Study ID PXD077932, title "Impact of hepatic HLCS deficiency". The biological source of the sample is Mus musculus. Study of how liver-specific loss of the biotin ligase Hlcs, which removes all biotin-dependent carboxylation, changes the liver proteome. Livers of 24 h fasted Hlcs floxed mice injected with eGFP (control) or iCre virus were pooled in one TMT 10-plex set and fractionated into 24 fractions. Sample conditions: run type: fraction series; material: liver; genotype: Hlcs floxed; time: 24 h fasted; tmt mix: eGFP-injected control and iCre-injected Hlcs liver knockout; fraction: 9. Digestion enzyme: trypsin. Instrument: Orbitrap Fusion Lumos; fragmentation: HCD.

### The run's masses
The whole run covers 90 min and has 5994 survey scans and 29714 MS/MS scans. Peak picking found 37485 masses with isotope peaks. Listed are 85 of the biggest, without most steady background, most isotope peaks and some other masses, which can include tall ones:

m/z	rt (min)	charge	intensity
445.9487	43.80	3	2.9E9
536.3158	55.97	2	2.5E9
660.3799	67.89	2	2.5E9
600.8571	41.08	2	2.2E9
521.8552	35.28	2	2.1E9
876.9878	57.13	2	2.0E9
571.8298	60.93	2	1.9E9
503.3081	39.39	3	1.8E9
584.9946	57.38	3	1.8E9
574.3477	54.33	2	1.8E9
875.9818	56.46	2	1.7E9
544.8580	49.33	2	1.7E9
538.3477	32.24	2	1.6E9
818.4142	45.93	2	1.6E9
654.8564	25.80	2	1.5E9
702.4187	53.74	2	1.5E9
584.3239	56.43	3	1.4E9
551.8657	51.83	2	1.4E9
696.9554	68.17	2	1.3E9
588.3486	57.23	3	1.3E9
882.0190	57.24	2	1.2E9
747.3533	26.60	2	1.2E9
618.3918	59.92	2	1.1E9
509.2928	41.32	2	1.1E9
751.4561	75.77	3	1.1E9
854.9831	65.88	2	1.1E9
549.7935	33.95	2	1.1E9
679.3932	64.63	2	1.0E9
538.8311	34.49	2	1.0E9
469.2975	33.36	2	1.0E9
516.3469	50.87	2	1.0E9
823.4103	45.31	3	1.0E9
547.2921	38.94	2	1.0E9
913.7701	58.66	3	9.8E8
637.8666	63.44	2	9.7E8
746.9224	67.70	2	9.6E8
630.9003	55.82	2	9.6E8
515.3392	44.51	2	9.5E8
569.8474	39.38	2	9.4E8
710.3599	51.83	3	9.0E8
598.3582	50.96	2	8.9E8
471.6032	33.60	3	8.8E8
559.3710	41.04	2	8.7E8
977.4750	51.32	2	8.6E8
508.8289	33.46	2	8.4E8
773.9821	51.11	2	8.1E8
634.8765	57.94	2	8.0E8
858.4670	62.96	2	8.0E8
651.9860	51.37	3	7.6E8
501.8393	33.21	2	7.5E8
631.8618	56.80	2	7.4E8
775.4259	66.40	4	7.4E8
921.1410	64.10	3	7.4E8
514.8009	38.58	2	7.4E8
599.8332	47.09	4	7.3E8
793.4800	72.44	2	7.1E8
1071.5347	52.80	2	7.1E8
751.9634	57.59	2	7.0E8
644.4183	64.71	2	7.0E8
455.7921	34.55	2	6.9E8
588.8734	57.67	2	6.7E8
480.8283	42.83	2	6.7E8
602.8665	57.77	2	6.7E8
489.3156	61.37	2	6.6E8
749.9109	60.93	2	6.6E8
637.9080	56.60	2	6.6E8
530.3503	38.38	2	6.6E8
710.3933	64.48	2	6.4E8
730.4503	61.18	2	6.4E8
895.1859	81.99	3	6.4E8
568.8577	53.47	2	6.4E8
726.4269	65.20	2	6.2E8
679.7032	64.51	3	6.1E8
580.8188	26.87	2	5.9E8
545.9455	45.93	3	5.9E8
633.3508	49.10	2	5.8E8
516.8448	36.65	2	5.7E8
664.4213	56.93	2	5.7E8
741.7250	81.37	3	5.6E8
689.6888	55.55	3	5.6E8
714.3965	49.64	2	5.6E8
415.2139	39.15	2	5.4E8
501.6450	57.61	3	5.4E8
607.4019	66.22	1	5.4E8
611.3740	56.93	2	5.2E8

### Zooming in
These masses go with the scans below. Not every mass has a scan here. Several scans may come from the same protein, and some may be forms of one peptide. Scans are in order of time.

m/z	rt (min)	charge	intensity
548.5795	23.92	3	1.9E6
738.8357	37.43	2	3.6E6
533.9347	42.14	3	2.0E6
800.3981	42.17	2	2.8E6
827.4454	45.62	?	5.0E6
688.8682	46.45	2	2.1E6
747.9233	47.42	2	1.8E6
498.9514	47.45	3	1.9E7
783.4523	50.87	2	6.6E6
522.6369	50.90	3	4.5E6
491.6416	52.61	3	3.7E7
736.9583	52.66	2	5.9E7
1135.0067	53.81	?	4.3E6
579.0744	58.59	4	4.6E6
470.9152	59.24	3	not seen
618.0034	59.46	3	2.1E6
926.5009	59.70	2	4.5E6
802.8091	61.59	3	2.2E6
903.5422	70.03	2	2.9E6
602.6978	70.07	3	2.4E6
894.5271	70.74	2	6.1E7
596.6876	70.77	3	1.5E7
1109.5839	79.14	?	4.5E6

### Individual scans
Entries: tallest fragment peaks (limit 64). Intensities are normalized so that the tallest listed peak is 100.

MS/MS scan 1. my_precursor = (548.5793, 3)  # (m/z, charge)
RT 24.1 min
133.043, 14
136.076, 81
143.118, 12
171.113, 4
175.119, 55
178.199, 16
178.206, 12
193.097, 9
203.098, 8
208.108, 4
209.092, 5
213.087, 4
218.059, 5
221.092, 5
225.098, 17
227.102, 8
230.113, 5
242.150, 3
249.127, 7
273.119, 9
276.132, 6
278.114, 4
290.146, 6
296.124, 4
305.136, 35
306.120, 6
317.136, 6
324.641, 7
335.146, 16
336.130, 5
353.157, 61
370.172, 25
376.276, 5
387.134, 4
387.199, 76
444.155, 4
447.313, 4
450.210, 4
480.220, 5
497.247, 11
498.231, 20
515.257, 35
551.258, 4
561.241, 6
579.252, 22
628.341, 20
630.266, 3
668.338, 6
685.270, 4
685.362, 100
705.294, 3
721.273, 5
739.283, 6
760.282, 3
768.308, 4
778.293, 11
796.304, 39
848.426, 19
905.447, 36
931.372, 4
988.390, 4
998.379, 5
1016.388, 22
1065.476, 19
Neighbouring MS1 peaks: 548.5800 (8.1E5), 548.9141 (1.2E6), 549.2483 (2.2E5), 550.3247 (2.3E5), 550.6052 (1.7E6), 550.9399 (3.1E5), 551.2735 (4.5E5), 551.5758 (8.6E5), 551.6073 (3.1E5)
Match: HSQPEC[Carbamidomethyl]GYGLQPDR [0.99]
From: Glycerophosphocholine phosphodiesterase GPCPD1 (Gpcpd1, Q8C0L9)
Labelled peaks: y1 at 175.119; y2 at 290.146; y3 at 387.199; y4 at 515.257; y5 at 628.341; y6 at 685.362; y7 at 848.426; y8 at 905.447; y9 at 1065.476; b2 at 225.098; b3 at 353.157; b4 at 450.210; b5 at 579.252; b6 at 739.283; b7 at 796.304; b9 at 1016.388; y2-NH3 at 273.119; y3-NH3 at 370.172; y4-H2O at 497.247; y4-NH3 at 498.231; y4-H2O²⁺ at 249.127; y6-NH3 at 668.338; b3-H2O at 335.146; b3-NH3 at 336.130; b5-H2O at 561.241; b6-H2O at 721.273; b7-H2O at 778.293; b9-H2O at 998.379; a5 at 551.258; a7 at 768.308; a9 at 988.390; GL-CO internal at 143.118; GL internal at 171.113; GY-CO internal at 193.097; PE-H2O internal at 209.092; PD internal at 213.087; C[Carbamidomethyl]G internal at 218.059; GY internal at 221.092; PE internal at 227.102; LQ internal at 242.150; GYG internal at 278.114; PEC[Carbamidomethyl] internal at 387.134; PEC[Carbamidomethyl]G internal at 444.155; immonium C(cam) at 133.043; immonium Y at 136.076

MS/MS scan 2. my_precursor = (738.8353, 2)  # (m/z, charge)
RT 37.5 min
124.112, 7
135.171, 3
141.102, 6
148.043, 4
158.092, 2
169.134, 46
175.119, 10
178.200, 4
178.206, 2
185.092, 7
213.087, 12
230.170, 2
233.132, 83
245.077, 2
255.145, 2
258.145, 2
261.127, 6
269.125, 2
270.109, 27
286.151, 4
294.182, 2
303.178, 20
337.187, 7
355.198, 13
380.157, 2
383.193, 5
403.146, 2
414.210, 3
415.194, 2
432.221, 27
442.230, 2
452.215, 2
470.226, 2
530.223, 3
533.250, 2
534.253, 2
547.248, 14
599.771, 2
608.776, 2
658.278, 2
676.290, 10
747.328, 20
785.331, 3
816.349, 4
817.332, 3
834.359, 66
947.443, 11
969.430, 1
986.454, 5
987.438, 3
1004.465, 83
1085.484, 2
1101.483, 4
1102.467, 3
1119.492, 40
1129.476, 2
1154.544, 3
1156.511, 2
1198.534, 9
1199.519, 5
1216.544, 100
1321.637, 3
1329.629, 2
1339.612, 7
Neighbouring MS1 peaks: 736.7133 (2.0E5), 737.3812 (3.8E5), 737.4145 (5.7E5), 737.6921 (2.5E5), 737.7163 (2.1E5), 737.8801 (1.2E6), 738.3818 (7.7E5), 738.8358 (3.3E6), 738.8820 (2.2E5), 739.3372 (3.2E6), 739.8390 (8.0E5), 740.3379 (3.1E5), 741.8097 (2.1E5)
Match: M[Oxidation]LPDGLSAEDEQR [0.99]
From: Mitochondrial coenzyme A diphosphatase NUDT8 (Nudt8, Q9CR24)
Labelled peaks: y1 at 175.119; y2 at 303.178; y3 at 432.221; y4 at 547.248; y5 at 676.290; y6 at 747.328; y7 at 834.359; y8 at 947.443; y9 at 1004.465; y10 at 1119.492; y11 at 1216.544; y11²⁺ at 608.776; y12 at 1329.629; b2 at 261.127; b5 at 530.223; y1-NH3 at 158.092; y2-NH3 at 286.151; y3-H2O at 414.210; y3-NH3 at 415.194; y5-H2O at 658.278; y7-H2O at 816.349; y7-NH3 at 817.332; y9-H2O at 986.454; y9-NH3 at 987.438; y10-H2O at 1101.483; y10-NH3 at 1102.467; y11-H2O at 1198.534; y11-NH3 at 1199.519; y11-H2O²⁺ at 599.771; b3-CH4SO at 294.182; a2 at 233.132; PD-CO internal at 185.092; PD internal at 213.087; ED internal at 245.077; GLS internal at 258.145; PDG internal at 270.109; LPDG internal at 383.193; SAED internal at 403.146; PDGLS internal at 470.226

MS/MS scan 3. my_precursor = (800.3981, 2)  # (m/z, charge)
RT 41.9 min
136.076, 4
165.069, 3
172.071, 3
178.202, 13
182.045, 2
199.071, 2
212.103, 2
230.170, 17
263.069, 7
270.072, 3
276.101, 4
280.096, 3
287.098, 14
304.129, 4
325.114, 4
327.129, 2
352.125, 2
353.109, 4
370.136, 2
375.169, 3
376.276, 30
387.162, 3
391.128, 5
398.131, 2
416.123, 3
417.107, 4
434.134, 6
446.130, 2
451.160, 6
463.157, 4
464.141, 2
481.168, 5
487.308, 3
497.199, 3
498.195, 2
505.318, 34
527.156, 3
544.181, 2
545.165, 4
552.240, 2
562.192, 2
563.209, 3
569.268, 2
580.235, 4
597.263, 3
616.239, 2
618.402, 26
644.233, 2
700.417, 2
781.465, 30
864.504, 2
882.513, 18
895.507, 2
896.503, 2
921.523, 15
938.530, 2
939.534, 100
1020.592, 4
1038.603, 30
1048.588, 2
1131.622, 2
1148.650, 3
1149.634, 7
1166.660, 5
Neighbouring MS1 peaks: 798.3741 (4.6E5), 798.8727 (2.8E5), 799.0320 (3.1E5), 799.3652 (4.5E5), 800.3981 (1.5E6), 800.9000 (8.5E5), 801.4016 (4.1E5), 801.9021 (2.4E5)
Match: GNDM[Oxidation]QVGTYIEK[TMT6plex] [0.99]
From: NADH-ubiquinone oxidoreductase 75 kDa subunit, mitochondrial (Ndufs1, Q91VD9)
Labelled peaks: y1 at 376.276; y2 at 505.318; y3 at 618.402; y4 at 781.465; y5 at 882.513; y6 at 939.534; y7 at 1038.603; y8 at 1166.660; b2 at 172.071; b3 at 287.098; b4 at 434.134; b5 at 562.192; y2-H2O at 487.308; y5-H2O at 864.504; y6-H2O at 921.523; y7-H2O at 1020.592; y8-H2O at 1148.650; y8-NH3 at 1149.634; b3-NH3 at 270.072; b4-CH4SO at 370.136; b4-H2O at 416.123; b4-NH3 at 417.107; b5-CH4SO at 498.195; b5-H2O at 544.181; b5-NH3 at 545.165; b6-CH4SO at 597.263; b6-NH3 at 644.233; DM[Oxidation] internal at 263.069; M[Oxidation]Q internal at 276.101; M[Oxidation]QV internal at 375.169; DM[Oxidation]Q internal at 391.128; immonium Y at 136.076; whole tag at 230.170

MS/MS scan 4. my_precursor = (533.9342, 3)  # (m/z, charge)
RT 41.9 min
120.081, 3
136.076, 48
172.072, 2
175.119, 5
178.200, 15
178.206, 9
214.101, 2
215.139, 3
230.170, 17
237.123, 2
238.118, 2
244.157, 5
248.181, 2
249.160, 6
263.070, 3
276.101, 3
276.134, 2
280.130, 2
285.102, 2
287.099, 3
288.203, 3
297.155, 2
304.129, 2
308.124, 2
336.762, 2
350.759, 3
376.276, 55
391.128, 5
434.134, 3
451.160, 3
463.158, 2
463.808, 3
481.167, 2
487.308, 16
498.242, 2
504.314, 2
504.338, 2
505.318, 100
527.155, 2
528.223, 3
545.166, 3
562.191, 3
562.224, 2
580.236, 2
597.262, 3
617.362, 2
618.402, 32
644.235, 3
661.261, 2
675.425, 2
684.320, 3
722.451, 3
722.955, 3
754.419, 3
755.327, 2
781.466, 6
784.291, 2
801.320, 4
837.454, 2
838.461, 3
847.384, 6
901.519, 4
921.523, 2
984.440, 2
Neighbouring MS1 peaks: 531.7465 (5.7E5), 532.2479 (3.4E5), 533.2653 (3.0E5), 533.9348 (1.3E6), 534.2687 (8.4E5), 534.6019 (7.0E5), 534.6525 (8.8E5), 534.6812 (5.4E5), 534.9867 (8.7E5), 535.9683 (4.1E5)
Same neutral mass as scan 3, at another charge and at about the same time. Recurring here: scan 3's b2, b3, b4, b5, y1, y2, y3 and y4.
Match: GNDM[Oxidation]QVGTYIEK[TMT6plex] [0.99]
From: NADH-ubiquinone oxidoreductase 75 kDa subunit, mitochondrial (Ndufs1, Q91VD9)
Labelled peaks: y1 at 376.276; y2 at 505.318; y3 at 618.402; y4 at 781.466; b2 at 172.072; b3 at 287.099; b4 at 434.134; b5 at 562.191; b6 at 661.261; y2-H2O at 487.308; y2-H2O²⁺ at 244.157; y6-H2O at 921.523; b5-NH3 at 545.166; b6-CH4SO at 597.262; b6-NH3 at 644.235; b8-CH4SO at 755.327; b8-H2O at 801.320; DM[Oxidation] internal at 263.070; M[Oxidation]Q internal at 276.101; DM[Oxidation]Q internal at 391.128; immonium Y at 136.076; whole tag at 230.170

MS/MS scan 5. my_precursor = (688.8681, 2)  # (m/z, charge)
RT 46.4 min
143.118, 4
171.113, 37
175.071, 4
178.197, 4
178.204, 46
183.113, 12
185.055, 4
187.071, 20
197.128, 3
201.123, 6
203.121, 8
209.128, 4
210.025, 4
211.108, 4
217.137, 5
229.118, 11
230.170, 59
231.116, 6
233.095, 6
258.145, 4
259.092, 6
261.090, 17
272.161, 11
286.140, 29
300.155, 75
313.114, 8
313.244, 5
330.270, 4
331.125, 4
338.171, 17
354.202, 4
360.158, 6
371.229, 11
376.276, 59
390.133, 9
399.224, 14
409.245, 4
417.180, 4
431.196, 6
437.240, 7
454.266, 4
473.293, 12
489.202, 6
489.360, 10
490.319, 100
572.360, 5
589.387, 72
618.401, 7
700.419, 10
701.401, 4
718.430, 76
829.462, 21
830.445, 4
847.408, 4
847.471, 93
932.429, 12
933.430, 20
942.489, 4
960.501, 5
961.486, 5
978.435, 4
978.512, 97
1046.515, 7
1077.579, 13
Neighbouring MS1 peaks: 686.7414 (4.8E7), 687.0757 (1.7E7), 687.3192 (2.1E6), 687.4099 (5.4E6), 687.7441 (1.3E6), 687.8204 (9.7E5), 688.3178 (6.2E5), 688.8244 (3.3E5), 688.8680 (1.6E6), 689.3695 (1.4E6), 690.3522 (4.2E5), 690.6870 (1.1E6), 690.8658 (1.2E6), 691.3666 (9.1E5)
Match: LGEVMEEVNK[TMT6plex] [0.99]
From: Shootin-1 (Shtn1, Q8K2Q9)
Labelled peaks: y1 at 376.276; y2 at 490.319; y3 at 589.387; y4 at 718.430; y5 at 847.471; y6 at 978.512; y7 at 1077.579; b2 at 171.113; b3 at 300.155; b4 at 399.224; y2-NH3 at 473.293; y3-NH3 at 572.360; y4-H2O at 700.419; y4-NH3 at 701.401; y5-H2O at 829.462; y5-NH3 at 830.445; y6-H2O at 960.501; y6-NH3 at 961.486; a2 at 143.118; a3 at 272.161; a4 at 371.229; GE internal at 187.071; EV-CO internal at 201.123; VM-CO internal at 203.121; EV-H2O internal at 211.108; EV internal at 229.118; VM internal at 231.116; ME-CO internal at 233.095; EE internal at 259.092; ME internal at 261.090; GEV internal at 286.140; EVM internal at 360.158; MEE internal at 390.133; GEVM internal at 417.180; EVME internal at 489.202; whole tag at 230.170

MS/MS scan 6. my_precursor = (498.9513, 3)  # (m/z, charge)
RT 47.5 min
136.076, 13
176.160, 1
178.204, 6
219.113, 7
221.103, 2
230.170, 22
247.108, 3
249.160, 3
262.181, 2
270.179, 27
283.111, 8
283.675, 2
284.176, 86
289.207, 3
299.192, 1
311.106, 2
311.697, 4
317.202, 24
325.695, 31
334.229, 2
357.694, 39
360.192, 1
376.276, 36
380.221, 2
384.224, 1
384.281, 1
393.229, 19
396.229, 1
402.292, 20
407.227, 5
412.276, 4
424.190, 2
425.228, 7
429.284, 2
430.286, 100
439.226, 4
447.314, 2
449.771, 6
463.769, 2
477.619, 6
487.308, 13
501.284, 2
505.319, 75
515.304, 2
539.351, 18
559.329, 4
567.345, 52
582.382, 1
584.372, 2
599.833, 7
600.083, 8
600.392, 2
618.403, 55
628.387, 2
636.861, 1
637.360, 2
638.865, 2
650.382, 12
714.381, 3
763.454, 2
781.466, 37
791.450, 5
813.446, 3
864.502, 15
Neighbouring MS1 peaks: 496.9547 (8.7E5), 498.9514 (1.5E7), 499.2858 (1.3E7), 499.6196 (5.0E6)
Match: [TMT6plex]-SLHM[Oxidation]YLEK[TMT6plex] [0.99]
From: Enoyl-CoA delta isomerase 1, mitochondrial (Eci1, P42125)
Labelled peaks: y1 at 376.276; y2 at 505.319; y3 at 618.403; y4 at 781.466; b1 at 317.202; b2 at 430.286; b3 at 567.345; b3²⁺ at 284.176; b4 at 714.381; b4²⁺ at 357.694; b5²⁺ at 439.226; y2-H2O at 487.308; y3-H2O at 600.392; y4-H2O at 763.454; y5-CH4SO at 864.502; b2-H2O at 412.276; b4-CH4SO at 650.382; b5-CH4SO at 813.446; a1 at 289.207; a2 at 402.292; a3 at 539.351; p-CH4SO³⁺ at 477.619; M[Oxidation]Y-CO internal at 283.111; M[Oxidation]Y internal at 311.106; M[Oxidation]YL internal at 424.190; immonium Y at 136.076; whole tag at 230.170

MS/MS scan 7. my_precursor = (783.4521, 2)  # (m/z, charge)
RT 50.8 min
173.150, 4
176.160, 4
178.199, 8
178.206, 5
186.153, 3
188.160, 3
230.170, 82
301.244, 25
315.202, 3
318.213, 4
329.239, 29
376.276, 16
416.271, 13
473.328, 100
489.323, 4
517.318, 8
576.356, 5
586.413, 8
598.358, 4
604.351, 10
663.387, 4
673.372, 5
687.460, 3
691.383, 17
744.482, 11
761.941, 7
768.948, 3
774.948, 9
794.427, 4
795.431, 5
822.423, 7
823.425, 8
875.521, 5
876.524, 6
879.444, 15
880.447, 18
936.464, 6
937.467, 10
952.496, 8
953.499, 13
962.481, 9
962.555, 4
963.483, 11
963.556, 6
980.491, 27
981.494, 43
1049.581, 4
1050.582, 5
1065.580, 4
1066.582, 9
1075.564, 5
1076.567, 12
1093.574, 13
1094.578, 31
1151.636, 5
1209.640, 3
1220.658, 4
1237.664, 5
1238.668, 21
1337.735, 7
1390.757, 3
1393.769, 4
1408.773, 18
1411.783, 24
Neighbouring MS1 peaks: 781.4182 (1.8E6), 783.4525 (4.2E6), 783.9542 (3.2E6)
Match: [TMT6plex]-VSTSSMGTLPK[TMT6plex] [0.99]
From: Hydroxymethylglutaryl-CoA lyase, mitochondrial (Hmgcl, P38060)
Labelled peaks: y1 at 376.276; y2 at 473.328; y3 at 586.413; y4 at 687.460; y5 at 744.482; y6 at 875.521; y7 at 962.555; y8 at 1049.581; y10 at 1237.664; b1 at 329.239; b2 at 416.271; b3 at 517.318; b4 at 604.351; b5 at 691.383; b6 at 822.423; b7 at 879.444; b8 at 980.491; b9 at 1093.574; b5-H2O at 673.372; b8-H2O at 962.481; b9-H2O at 1075.564; a1 at 301.244; a3 at 489.323; a4 at 576.356; a5 at 663.387; a6 at 794.427; a8 at 952.496; a9 at 1065.580; whole tag at 230.170; b6 M+1 at 823.425

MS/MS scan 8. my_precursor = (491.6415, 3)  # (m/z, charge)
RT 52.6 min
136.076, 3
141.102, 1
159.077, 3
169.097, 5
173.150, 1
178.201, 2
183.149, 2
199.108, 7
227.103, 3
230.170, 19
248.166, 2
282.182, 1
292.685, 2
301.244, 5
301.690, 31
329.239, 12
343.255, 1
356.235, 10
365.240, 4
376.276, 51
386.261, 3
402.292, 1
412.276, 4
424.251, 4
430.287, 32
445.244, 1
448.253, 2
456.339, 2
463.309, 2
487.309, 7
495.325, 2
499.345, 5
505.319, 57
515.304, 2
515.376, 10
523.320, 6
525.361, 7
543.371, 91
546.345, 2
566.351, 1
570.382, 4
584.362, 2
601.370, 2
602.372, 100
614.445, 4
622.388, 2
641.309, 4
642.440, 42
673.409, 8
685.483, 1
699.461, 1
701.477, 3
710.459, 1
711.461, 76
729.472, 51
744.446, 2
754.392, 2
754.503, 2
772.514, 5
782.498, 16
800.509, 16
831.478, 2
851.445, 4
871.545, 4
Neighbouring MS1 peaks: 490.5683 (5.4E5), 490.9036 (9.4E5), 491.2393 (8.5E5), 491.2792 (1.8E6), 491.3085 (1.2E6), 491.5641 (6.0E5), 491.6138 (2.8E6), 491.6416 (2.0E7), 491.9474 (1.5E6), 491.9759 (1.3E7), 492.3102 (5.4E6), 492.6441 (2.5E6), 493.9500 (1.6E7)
Match: [TMT6plex]-VTLVSAAPEK[TMT6plex] [0.99]
From: Acyl-coenzyme A thioesterase 13 (Acot13, Q9CQR4)
Labelled peaks: y1 at 376.276; y2 at 505.319; y3 at 602.372; y3²⁺ at 301.690; y4 at 673.409; y5 at 744.446; y6 at 831.478; b1 at 329.239; b2 at 430.287; b3 at 543.371; b4 at 642.440; b5 at 729.472; b6 at 800.509; b7 at 871.545; y2-H2O at 487.309; y3-H2O at 584.362; y3-H2O²⁺ at 292.685; b2-H2O at 412.276; b3-H2O at 525.361; b5-H2O at 711.461; b6-H2O at 782.498; a1 at 301.244; a2 at 402.292; a3 at 515.376; a4 at 614.445; a5 at 701.477; a6 at 772.514; AP-CO internal at 141.102; SA internal at 159.077; AP internal at 169.097; PE-CO internal at 199.108; PE internal at 227.103; whole tag at 230.170

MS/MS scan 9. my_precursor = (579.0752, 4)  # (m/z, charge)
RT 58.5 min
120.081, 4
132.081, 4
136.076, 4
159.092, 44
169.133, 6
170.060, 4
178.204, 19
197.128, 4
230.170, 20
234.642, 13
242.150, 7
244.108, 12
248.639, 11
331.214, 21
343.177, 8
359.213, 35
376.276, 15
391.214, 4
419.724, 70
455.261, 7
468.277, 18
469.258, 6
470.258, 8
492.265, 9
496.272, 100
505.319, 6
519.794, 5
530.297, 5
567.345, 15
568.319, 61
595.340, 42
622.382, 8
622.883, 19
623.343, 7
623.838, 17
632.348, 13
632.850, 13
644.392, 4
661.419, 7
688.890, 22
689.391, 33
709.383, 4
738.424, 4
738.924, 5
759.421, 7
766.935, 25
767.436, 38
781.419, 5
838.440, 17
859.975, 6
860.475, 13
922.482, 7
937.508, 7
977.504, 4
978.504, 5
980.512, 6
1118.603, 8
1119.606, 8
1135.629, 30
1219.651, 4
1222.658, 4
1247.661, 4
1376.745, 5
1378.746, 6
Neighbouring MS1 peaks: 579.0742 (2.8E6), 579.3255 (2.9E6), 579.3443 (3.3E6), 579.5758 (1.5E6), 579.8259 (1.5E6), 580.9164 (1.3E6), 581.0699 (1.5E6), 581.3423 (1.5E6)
Match: [TMT6plex]-EHVWGVLQPVYDREK[TMT6plex] [0.99]
From: Mitochondrial coenzyme A diphosphatase NUDT8 (Nudt8, Q9CR24)
Labelled peaks: y1 at 376.276; y2 at 505.319; y3 at 661.419; y3²⁺ at 331.214; y5²⁺ at 470.258; y6²⁺ at 519.794; y7 at 1135.629; y7²⁺ at 568.319; y8²⁺ at 632.348; y9²⁺ at 688.890; y10²⁺ at 738.424; y11²⁺ at 766.935; y12²⁺ at 859.975; y13⁴⁺ at 455.261; b1 at 359.213; b2 at 496.272; b2²⁺ at 248.639; b3 at 595.340; b4 at 781.419; b4²⁺ at 391.214; b5 at 838.440; b5²⁺ at 419.724; b6 at 937.508; b6²⁺ at 469.258; y3-NH3 at 644.392; y4-NH3 at 759.421; y5-NH3 at 922.482; y7-NH3 at 1118.603; y8-H2O²⁺ at 623.343; y8-NH3²⁺ at 623.838; a2 at 468.277; a3 at 567.345; PV-CO internal at 169.133; PV internal at 197.128; LQ internal at 242.150; WG internal at 244.108; VWG internal at 343.177; immonium Y at 136.076; immonium W at 159.092; whole tag at 230.170; y8²⁺ M+1 at 632.850; y9²⁺ M+1 at 689.391; y10²⁺ M+1 at 738.924; y11²⁺ M+1 at 767.436; y7-NH3 M+1 at 1119.606

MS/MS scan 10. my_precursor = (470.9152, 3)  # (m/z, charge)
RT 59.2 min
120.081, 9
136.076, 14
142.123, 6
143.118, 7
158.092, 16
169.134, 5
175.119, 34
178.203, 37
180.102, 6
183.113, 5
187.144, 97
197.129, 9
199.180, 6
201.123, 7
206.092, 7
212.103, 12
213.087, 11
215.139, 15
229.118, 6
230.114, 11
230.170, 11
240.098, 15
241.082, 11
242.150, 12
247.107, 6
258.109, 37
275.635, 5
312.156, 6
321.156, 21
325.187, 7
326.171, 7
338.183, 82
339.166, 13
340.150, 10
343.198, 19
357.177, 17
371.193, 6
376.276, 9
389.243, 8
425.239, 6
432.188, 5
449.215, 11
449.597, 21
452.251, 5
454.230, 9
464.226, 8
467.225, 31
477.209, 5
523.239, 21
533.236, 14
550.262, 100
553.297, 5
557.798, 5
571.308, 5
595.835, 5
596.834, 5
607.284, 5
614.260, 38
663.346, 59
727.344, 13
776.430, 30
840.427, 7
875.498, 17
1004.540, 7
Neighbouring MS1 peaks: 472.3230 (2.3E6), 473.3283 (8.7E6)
Match: TLQEVLIM[Oxidation]EYR [0.99]
From: 3-hydroxyisobutyryl-CoA hydrolase, mitochondrial (Hibch, Q8QZS1)
Labelled peaks: y1 at 175.119; y2 at 338.183; y3 at 467.225; y4 at 614.260; y5 at 727.344; y6 at 840.427; b2 at 215.139; b3 at 343.198; b5 at 571.308; y1-NH3 at 158.092; y2-NH3 at 321.156; y3-H2O at 449.215; y4-CH4SO at 550.262; y5-CH4SO at 663.346; y6-CH4SO at 776.430; y7-CH4SO at 875.498; y8-CH4SO at 1004.540; b2-H2O at 197.129; b3-H2O at 325.187; b3-NH3 at 326.171; b4-H2O at 454.230; b5-H2O at 553.297; a2 at 187.144; EV-CO internal at 201.123; EV internal at 229.118; QE-CO internal at 230.114; QE-H2O internal at 240.098; LQ internal at 242.150; QE internal at 258.109; QEV-H2O internal at 339.166; QEV internal at 357.177; LQE internal at 371.193; immonium Y at 136.076

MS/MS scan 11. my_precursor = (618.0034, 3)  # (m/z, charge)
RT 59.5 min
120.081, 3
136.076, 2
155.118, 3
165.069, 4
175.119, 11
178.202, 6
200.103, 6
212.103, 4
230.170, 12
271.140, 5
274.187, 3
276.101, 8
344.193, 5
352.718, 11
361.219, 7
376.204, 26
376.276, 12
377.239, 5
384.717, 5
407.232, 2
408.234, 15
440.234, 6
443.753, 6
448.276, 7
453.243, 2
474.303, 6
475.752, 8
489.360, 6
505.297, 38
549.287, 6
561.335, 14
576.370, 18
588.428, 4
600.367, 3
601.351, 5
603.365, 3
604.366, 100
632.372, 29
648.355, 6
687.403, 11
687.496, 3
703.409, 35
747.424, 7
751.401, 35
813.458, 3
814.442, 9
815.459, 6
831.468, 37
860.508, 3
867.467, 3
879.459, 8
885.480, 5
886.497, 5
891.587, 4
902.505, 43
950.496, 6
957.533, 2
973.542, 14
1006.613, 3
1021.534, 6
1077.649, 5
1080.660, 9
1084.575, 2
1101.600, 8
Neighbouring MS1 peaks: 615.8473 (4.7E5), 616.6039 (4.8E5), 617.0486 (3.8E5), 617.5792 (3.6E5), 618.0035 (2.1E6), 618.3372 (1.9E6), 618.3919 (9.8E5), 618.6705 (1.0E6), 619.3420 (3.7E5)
Match: [TMT6plex]-FAGVM[Oxidation]QAAQAASISVR [0.99]
From: Hydroxymethylglutaryl-CoA lyase, mitochondrial (Hmgcl, P38060)
Labelled peaks: y1 at 175.119; y2 at 274.187; y3 at 361.219; y4 at 474.303; y5 at 561.335; y6 at 632.372; y7 at 703.409; y8 at 831.468; y9 at 902.505; y10 at 973.542; y11 at 1101.600; b1 at 377.239; b2 at 448.276; b3 at 505.297; b4 at 604.366; b5 at 751.401; b6 at 879.459; b7 at 950.496; b8 at 1021.534; y3-NH3 at 344.193; y8-H2O at 813.458; y8-NH3 at 814.442; y8-H2O²⁺ at 407.232; y9-NH3 at 885.480; y11-NH3 at 1084.575; b5-CH4SO at 687.403; b6-CH4SO at 815.459; b7-CH4SO at 886.497; b8-CH4SO at 957.533; a4 at 576.370; QA internal at 200.103; QAA internal at 271.140; M[Oxidation]Q internal at 276.101; immonium F at 120.081; whole tag at 230.170

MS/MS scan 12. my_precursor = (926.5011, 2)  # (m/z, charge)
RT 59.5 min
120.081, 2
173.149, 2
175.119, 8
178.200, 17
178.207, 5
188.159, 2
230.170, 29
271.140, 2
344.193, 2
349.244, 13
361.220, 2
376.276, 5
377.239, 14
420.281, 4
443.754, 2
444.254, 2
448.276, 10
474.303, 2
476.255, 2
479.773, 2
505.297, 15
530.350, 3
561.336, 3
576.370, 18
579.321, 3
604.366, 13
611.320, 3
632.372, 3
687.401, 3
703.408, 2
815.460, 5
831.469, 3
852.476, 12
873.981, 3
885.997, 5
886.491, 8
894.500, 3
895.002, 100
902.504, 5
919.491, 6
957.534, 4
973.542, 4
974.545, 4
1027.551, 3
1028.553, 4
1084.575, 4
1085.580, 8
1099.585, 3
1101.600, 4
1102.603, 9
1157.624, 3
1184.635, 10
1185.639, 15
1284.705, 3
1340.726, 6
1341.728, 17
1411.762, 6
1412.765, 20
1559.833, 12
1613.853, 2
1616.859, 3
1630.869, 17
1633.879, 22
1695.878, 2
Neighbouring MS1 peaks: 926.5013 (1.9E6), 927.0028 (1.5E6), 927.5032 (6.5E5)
The same neutral mass as scan 11, in a different charge state and at about the same time. The peaks in common include that scan's y4, y5, y6, y7, y8, y9, y10 and y11.
Match: [TMT6plex]-FAGVM[Oxidation]QAAQAASISVR [0.99]
From: Hydroxymethylglutaryl-CoA lyase, mitochondrial (Hmgcl, P38060)
Labelled peaks: y1 at 175.119; y3 at 361.220; y4 at 474.303; y5 at 561.336; y6 at 632.372; y7 at 703.408; y8 at 831.469; y9 at 902.504; y10 at 973.542; y11 at 1101.600; b1 at 377.239; b2 at 448.276; b3 at 505.297; b4 at 604.366; y3-NH3 at 344.193; y11-NH3 at 1084.575; y12-CH4SO at 1184.635; y14-CH4SO at 1340.726; y15-CH4SO at 1411.762; b5-CH4SO at 687.401; b6-CH4SO at 815.460; b8-CH4SO at 957.534; a1 at 349.244; a2 at 420.281; a4 at 576.370; p-CH4SO²⁺ at 894.500; QAA internal at 271.140; immonium F at 120.081; whole tag at 230.170; y10 M+1 at 974.545

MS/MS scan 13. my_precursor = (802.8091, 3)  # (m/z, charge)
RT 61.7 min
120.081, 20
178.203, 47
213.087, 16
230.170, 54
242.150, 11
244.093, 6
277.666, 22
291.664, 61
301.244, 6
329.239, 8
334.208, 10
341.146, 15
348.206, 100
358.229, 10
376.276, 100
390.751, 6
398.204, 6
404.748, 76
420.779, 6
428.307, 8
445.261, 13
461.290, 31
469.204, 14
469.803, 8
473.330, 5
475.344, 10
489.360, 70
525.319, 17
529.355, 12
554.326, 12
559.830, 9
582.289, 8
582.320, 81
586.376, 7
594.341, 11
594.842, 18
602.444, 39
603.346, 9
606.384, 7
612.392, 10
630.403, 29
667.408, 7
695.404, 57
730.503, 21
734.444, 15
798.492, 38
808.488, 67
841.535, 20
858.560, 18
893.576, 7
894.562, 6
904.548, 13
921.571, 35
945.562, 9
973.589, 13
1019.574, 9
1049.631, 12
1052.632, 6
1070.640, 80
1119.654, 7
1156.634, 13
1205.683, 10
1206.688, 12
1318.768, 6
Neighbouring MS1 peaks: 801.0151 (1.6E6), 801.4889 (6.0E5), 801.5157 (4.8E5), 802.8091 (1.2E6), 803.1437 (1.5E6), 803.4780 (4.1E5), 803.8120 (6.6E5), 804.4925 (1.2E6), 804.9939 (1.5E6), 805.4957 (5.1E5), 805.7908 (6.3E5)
Match: [TMT6plex]-QSHLLLQSSLPDQQLLK[TMT6plex] [0.99]
From: Shootin-1 (Shtn1, Q8K2Q9)
Labelled peaks: y1 at 376.276; y2 at 489.360; y3 at 602.444; y4 at 730.503; y5 at 858.560; y6 at 973.589; y7 at 1070.640; b1 at 358.229; b2 at 445.261; b3 at 582.320; b3²⁺ at 291.664; b4 at 695.404; b4²⁺ at 348.206; b5 at 808.488; b5²⁺ at 404.748; b6 at 921.571; b6²⁺ at 461.290; b7 at 1049.631; b7²⁺ at 525.319; y5-NH3 at 841.535; y7-H2O at 1052.632; b6-NH3 at 904.548; b8-H2O²⁺ at 559.830; b9-H2O at 1205.683; b9-H2O²⁺ at 603.346; b10-H2O at 1318.768; a3 at 554.326; a4 at 667.408; a6 at 893.576; PD internal at 213.087; LQ internal at 242.150; DQ internal at 244.093; PDQ internal at 341.146; PDQQ internal at 469.204; PDQQL internal at 582.289; whole tag at 230.170; b9-H2O M+1 at 1206.688

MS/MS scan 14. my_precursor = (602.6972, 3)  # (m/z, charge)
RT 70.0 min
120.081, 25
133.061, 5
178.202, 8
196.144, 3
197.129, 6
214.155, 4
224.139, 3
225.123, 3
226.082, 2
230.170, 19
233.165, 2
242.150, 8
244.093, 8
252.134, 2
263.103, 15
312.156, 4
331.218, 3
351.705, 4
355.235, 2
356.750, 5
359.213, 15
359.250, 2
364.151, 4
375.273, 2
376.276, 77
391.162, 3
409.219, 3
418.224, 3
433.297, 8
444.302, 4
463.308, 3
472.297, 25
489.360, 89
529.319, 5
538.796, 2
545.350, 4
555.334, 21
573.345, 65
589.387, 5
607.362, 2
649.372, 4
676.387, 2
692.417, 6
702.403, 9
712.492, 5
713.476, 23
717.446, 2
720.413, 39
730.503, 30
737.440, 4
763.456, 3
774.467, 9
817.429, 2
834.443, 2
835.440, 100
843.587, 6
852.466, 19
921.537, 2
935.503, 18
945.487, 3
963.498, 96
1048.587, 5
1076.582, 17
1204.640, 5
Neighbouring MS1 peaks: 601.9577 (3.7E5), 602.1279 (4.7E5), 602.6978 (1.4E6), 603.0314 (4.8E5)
Match: [TMT6plex]-ELTFDQLQLLK[TMT6plex] [0.99]
From: Glycerophosphocholine phosphodiesterase GPCPD1 (Gpcpd1, Q8C0L9)
Labelled peaks: y1 at 376.276; y2 at 489.360; y4 at 730.503; y5 at 843.587; b1 at 359.213; b2 at 472.297; b3 at 573.345; b4 at 720.413; b5 at 835.440; b6 at 963.498; b7 at 1076.582; b8 at 1204.640; y1-NH3 at 359.250; y4-H2O at 712.492; y4-NH3 at 713.476; b3-H2O at 555.334; b4-H2O at 702.403; b5-H2O at 817.429; b6-H2O at 945.487; a1 at 331.218; a2 at 444.302; a3 at 545.350; a4 at 692.417; a6 at 935.503; a7 at 1048.587; QL-CO internal at 214.155; QL internal at 242.150; DQ internal at 244.093; FD internal at 263.103; LQL internal at 355.235; TFD internal at 364.151; FDQ internal at 391.162; immonium F at 120.081; whole tag at 230.170

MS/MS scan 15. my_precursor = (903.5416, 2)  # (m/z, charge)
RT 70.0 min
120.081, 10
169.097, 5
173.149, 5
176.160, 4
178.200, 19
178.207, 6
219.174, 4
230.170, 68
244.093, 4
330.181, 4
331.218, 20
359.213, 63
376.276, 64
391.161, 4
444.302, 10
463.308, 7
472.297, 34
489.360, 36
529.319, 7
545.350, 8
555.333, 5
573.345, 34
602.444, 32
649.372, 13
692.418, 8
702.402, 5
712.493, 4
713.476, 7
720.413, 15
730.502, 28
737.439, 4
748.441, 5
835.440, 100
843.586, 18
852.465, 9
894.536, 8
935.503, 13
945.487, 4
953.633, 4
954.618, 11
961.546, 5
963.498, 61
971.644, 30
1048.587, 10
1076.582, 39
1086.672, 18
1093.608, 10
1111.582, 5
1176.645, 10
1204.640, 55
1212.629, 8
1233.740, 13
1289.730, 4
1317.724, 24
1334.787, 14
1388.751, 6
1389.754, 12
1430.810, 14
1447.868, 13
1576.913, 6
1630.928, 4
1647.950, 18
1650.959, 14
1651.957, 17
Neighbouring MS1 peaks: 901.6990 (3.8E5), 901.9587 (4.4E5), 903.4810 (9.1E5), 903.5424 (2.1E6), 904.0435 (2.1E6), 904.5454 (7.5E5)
The same neutral mass as scan 14, at another charge and at about the same time. Shared peaks include scan 14's b5, b6, b7, b8, y1, y2, y4 and y5.
Match: [TMT6plex]-ELTFDQLQLLK[TMT6plex] [0.99]
From: Glycerophosphocholine phosphodiesterase GPCPD1 (Gpcpd1, Q8C0L9)
Labelled peaks: y1 at 376.276; y2 at 489.360; y3 at 602.444; y4 at 730.502; y5 at 843.586; y6 at 971.644; y7 at 1086.672; y8 at 1233.740; y9 at 1334.787; y10 at 1447.868; b1 at 359.213; b2 at 472.297; b3 at 573.345; b4 at 720.413; b5 at 835.440; b6 at 963.498; b7 at 1076.582; b8 at 1204.640; b9 at 1317.724; b10 at 1430.810; y4-H2O at 712.493; y4-NH3 at 713.476; y6-NH3 at 954.618; b3-H2O at 555.333; b4-H2O at 702.402; b6-H2O at 945.487; a1 at 331.218; a2 at 444.302; a3 at 545.350; a4 at 692.418; a6 at 935.503; a7 at 1048.587; a8 at 1176.645; a9 at 1289.730; p-H2O²⁺ at 894.536; DQ internal at 244.093; FDQ internal at 391.161; immonium F at 120.081; whole tag at 230.170

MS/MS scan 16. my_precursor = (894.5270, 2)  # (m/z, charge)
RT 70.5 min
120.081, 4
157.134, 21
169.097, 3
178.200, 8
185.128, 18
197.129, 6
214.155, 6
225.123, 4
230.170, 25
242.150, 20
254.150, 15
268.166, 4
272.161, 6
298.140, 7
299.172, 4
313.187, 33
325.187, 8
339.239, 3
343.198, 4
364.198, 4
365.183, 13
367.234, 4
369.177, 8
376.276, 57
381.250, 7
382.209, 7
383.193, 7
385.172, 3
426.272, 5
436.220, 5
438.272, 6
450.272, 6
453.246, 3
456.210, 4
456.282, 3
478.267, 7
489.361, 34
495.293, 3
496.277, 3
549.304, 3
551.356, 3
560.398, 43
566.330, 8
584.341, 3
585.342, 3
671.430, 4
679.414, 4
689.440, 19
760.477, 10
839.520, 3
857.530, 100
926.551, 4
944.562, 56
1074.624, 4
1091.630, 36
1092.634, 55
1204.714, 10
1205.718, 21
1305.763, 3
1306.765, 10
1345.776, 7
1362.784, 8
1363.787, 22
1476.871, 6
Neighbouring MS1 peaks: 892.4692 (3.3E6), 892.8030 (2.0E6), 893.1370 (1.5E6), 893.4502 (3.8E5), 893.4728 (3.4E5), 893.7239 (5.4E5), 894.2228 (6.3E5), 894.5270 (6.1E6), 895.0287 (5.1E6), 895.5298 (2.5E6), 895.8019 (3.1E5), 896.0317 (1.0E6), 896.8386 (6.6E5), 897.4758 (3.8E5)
Match: ALQLGTLFSPAEALK[TMT6plex] [0.99]
From: Enoyl-CoA delta isomerase 1, mitochondrial (Eci1, P42125)
Labelled peaks: y1 at 376.276; y2 at 489.361; y3 at 560.398; y4 at 689.440; y5 at 760.477; y6 at 857.530; y7 at 944.562; y8 at 1091.630; y9 at 1204.714; y10 at 1305.763; y11 at 1362.784; b2 at 185.128; b3 at 313.187; b4 at 426.272; b6 at 584.341; y4-H2O at 671.430; y6-H2O at 839.520; y7-H2O at 926.551; b6-H2O at 566.330; b7-H2O at 679.414; a2 at 157.134; PA internal at 169.097; LQ-CO internal at 214.155; LQ internal at 242.150; LGT-H2O internal at 254.150; LGT internal at 272.161; PAE internal at 298.140; QLG internal at 299.172; PAEA internal at 369.177; SPAE internal at 385.172; immonium F at 120.081; whole tag at 230.170

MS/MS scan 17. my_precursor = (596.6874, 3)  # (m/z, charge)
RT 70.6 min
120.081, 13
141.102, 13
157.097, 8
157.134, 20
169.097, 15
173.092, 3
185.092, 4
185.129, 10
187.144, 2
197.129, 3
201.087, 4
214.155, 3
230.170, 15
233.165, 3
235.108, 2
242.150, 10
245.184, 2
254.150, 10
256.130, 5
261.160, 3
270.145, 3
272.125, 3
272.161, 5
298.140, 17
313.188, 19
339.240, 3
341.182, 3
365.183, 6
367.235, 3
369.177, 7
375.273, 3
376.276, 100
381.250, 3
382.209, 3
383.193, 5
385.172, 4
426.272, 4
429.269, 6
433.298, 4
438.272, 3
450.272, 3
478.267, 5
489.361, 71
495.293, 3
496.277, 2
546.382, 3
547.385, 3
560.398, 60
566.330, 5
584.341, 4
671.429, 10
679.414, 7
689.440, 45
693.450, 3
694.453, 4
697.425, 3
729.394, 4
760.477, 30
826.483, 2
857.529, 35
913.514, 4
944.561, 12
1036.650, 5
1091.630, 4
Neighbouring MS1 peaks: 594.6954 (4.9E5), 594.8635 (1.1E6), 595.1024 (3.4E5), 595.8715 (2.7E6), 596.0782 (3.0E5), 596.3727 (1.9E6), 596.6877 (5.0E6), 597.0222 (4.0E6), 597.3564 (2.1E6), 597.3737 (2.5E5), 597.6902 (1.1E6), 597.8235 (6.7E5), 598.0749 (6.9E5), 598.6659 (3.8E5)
The same neutral mass as scan 16, at another charge and at about the same time. Shared peaks include that scan's y1, y2, y3, y4, y5, y6, y7 and y8.
Match: ALQLGTLFSPAEALK[TMT6plex] [0.99]
From: Enoyl-CoA delta isomerase 1, mitochondrial (Eci1, P42125)
Labelled peaks: y1 at 376.276; y2 at 489.361; y2²⁺ at 245.184; y3 at 560.398; y4 at 689.440; y5 at 760.477; y6 at 857.529; y6²⁺ at 429.269; y7 at 944.561; y8 at 1091.630; b2 at 185.129; b3 at 313.188; b4 at 426.272; b6 at 584.341; b7 at 697.425; y4-H2O at 671.429; b6-H2O at 566.330; b7-H2O at 679.414; b8-H2O at 826.483; b9-H2O at 913.514; a2 at 157.134; PA-CO internal at 141.102; SP-CO internal at 157.097; PA internal at 169.097; AE-CO internal at 173.092; SP internal at 185.092; AE internal at 201.087; LQ-CO internal at 214.155; LF-CO internal at 233.165; FS internal at 235.108; LQ internal at 242.150; LGT-H2O internal at 254.150; SPA internal at 256.130; LF internal at 261.160; AEA internal at 272.125; LGT internal at 272.161; PAE internal at 298.140; PAEA internal at 369.177; SPAE internal at 385.172; immonium F at 120.081; whole tag at 230.170

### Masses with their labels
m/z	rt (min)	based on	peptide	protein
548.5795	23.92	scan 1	HSQPEC[Carbamidomethyl]GYGLQPDR	Gpcpd1
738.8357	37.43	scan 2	M[Oxidation]LPDGLSAEDEQR	Nudt8
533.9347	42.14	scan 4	GNDM[Oxidation]QVGTYIEK[TMT6plex]	Ndufs1
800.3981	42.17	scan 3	GNDM[Oxidation]QVGTYIEK[TMT6plex]	Ndufs1
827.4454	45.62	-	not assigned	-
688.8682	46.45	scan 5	LGEVMEEVNK[TMT6plex]	Shtn1
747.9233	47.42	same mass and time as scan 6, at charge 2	[TMT6plex]-SLHM[Oxidation]YLEK[TMT6plex]	Eci1
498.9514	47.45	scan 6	[TMT6plex]-SLHM[Oxidation]YLEK[TMT6plex]	Eci1
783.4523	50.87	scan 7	[TMT6plex]-VSTSSMGTLPK[TMT6plex]	Hmgcl
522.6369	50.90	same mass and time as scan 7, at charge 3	[TMT6plex]-VSTSSMGTLPK[TMT6plex]	Hmgcl
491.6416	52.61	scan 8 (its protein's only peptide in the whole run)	[TMT6plex]-VTLVSAAPEK[TMT6plex]	Acot13 (rests on one peptide)
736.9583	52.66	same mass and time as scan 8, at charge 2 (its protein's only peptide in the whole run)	[TMT6plex]-VTLVSAAPEK[TMT6plex]	Acot13 (rests on one peptide)
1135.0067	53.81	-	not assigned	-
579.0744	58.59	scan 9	[TMT6plex]-EHVWGVLQPVYDREK[TMT6plex]	Nudt8
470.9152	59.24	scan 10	TLQEVLIM[Oxidation]EYR	Hibch
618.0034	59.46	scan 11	[TMT6plex]-FAGVM[Oxidation]QAAQAASISVR	Hmgcl
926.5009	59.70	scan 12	[TMT6plex]-FAGVM[Oxidation]QAAQAASISVR	Hmgcl
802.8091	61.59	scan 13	[TMT6plex]-QSHLLLQSSLPDQQLLK[TMT6plex]	Shtn1
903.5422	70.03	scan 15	[TMT6plex]-ELTFDQLQLLK[TMT6plex]	Gpcpd1
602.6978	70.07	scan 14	[TMT6plex]-ELTFDQLQLLK[TMT6plex]	Gpcpd1
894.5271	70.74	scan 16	ALQLGTLFSPAEALK[TMT6plex]	Eci1
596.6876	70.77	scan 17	ALQLGTLFSPAEALK[TMT6plex]	Eci1
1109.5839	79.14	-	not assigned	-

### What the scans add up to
- Scans 1, 14 and 15: 2 peptides of Glycerophosphocholine phosphodiesterase GPCPD1 (Gpcpd1, Q8C0L9). These scans cover residues 203-216 and 402-412 of its 675 residues.
- Scans 2 and 9: 2 peptides of Mitochondrial coenzyme A diphosphatase NUDT8 (Nudt8, Q9CR24). These scans cover residues 1-13 and 97-111 of its 210 residues.
- Scans 5 and 13: 2 peptides of Shootin-1 (Shtn1, Q8K2Q9). These scans cover residues 172-181 and 248-264 of its 631 residues.
- Scans 6, 16 and 17: 2 peptides of Enoyl-CoA delta isomerase 1, mitochondrial (Eci1, P42125). These scans cover residues 192-206 and 276-283 of its 289 residues.
- Scans 7, 11 and 12: 2 peptides of Hydroxymethylglutaryl-CoA lyase, mitochondrial (Hmgcl, P38060). These scans cover residues 21-31 and 150-165 of its 325 residues.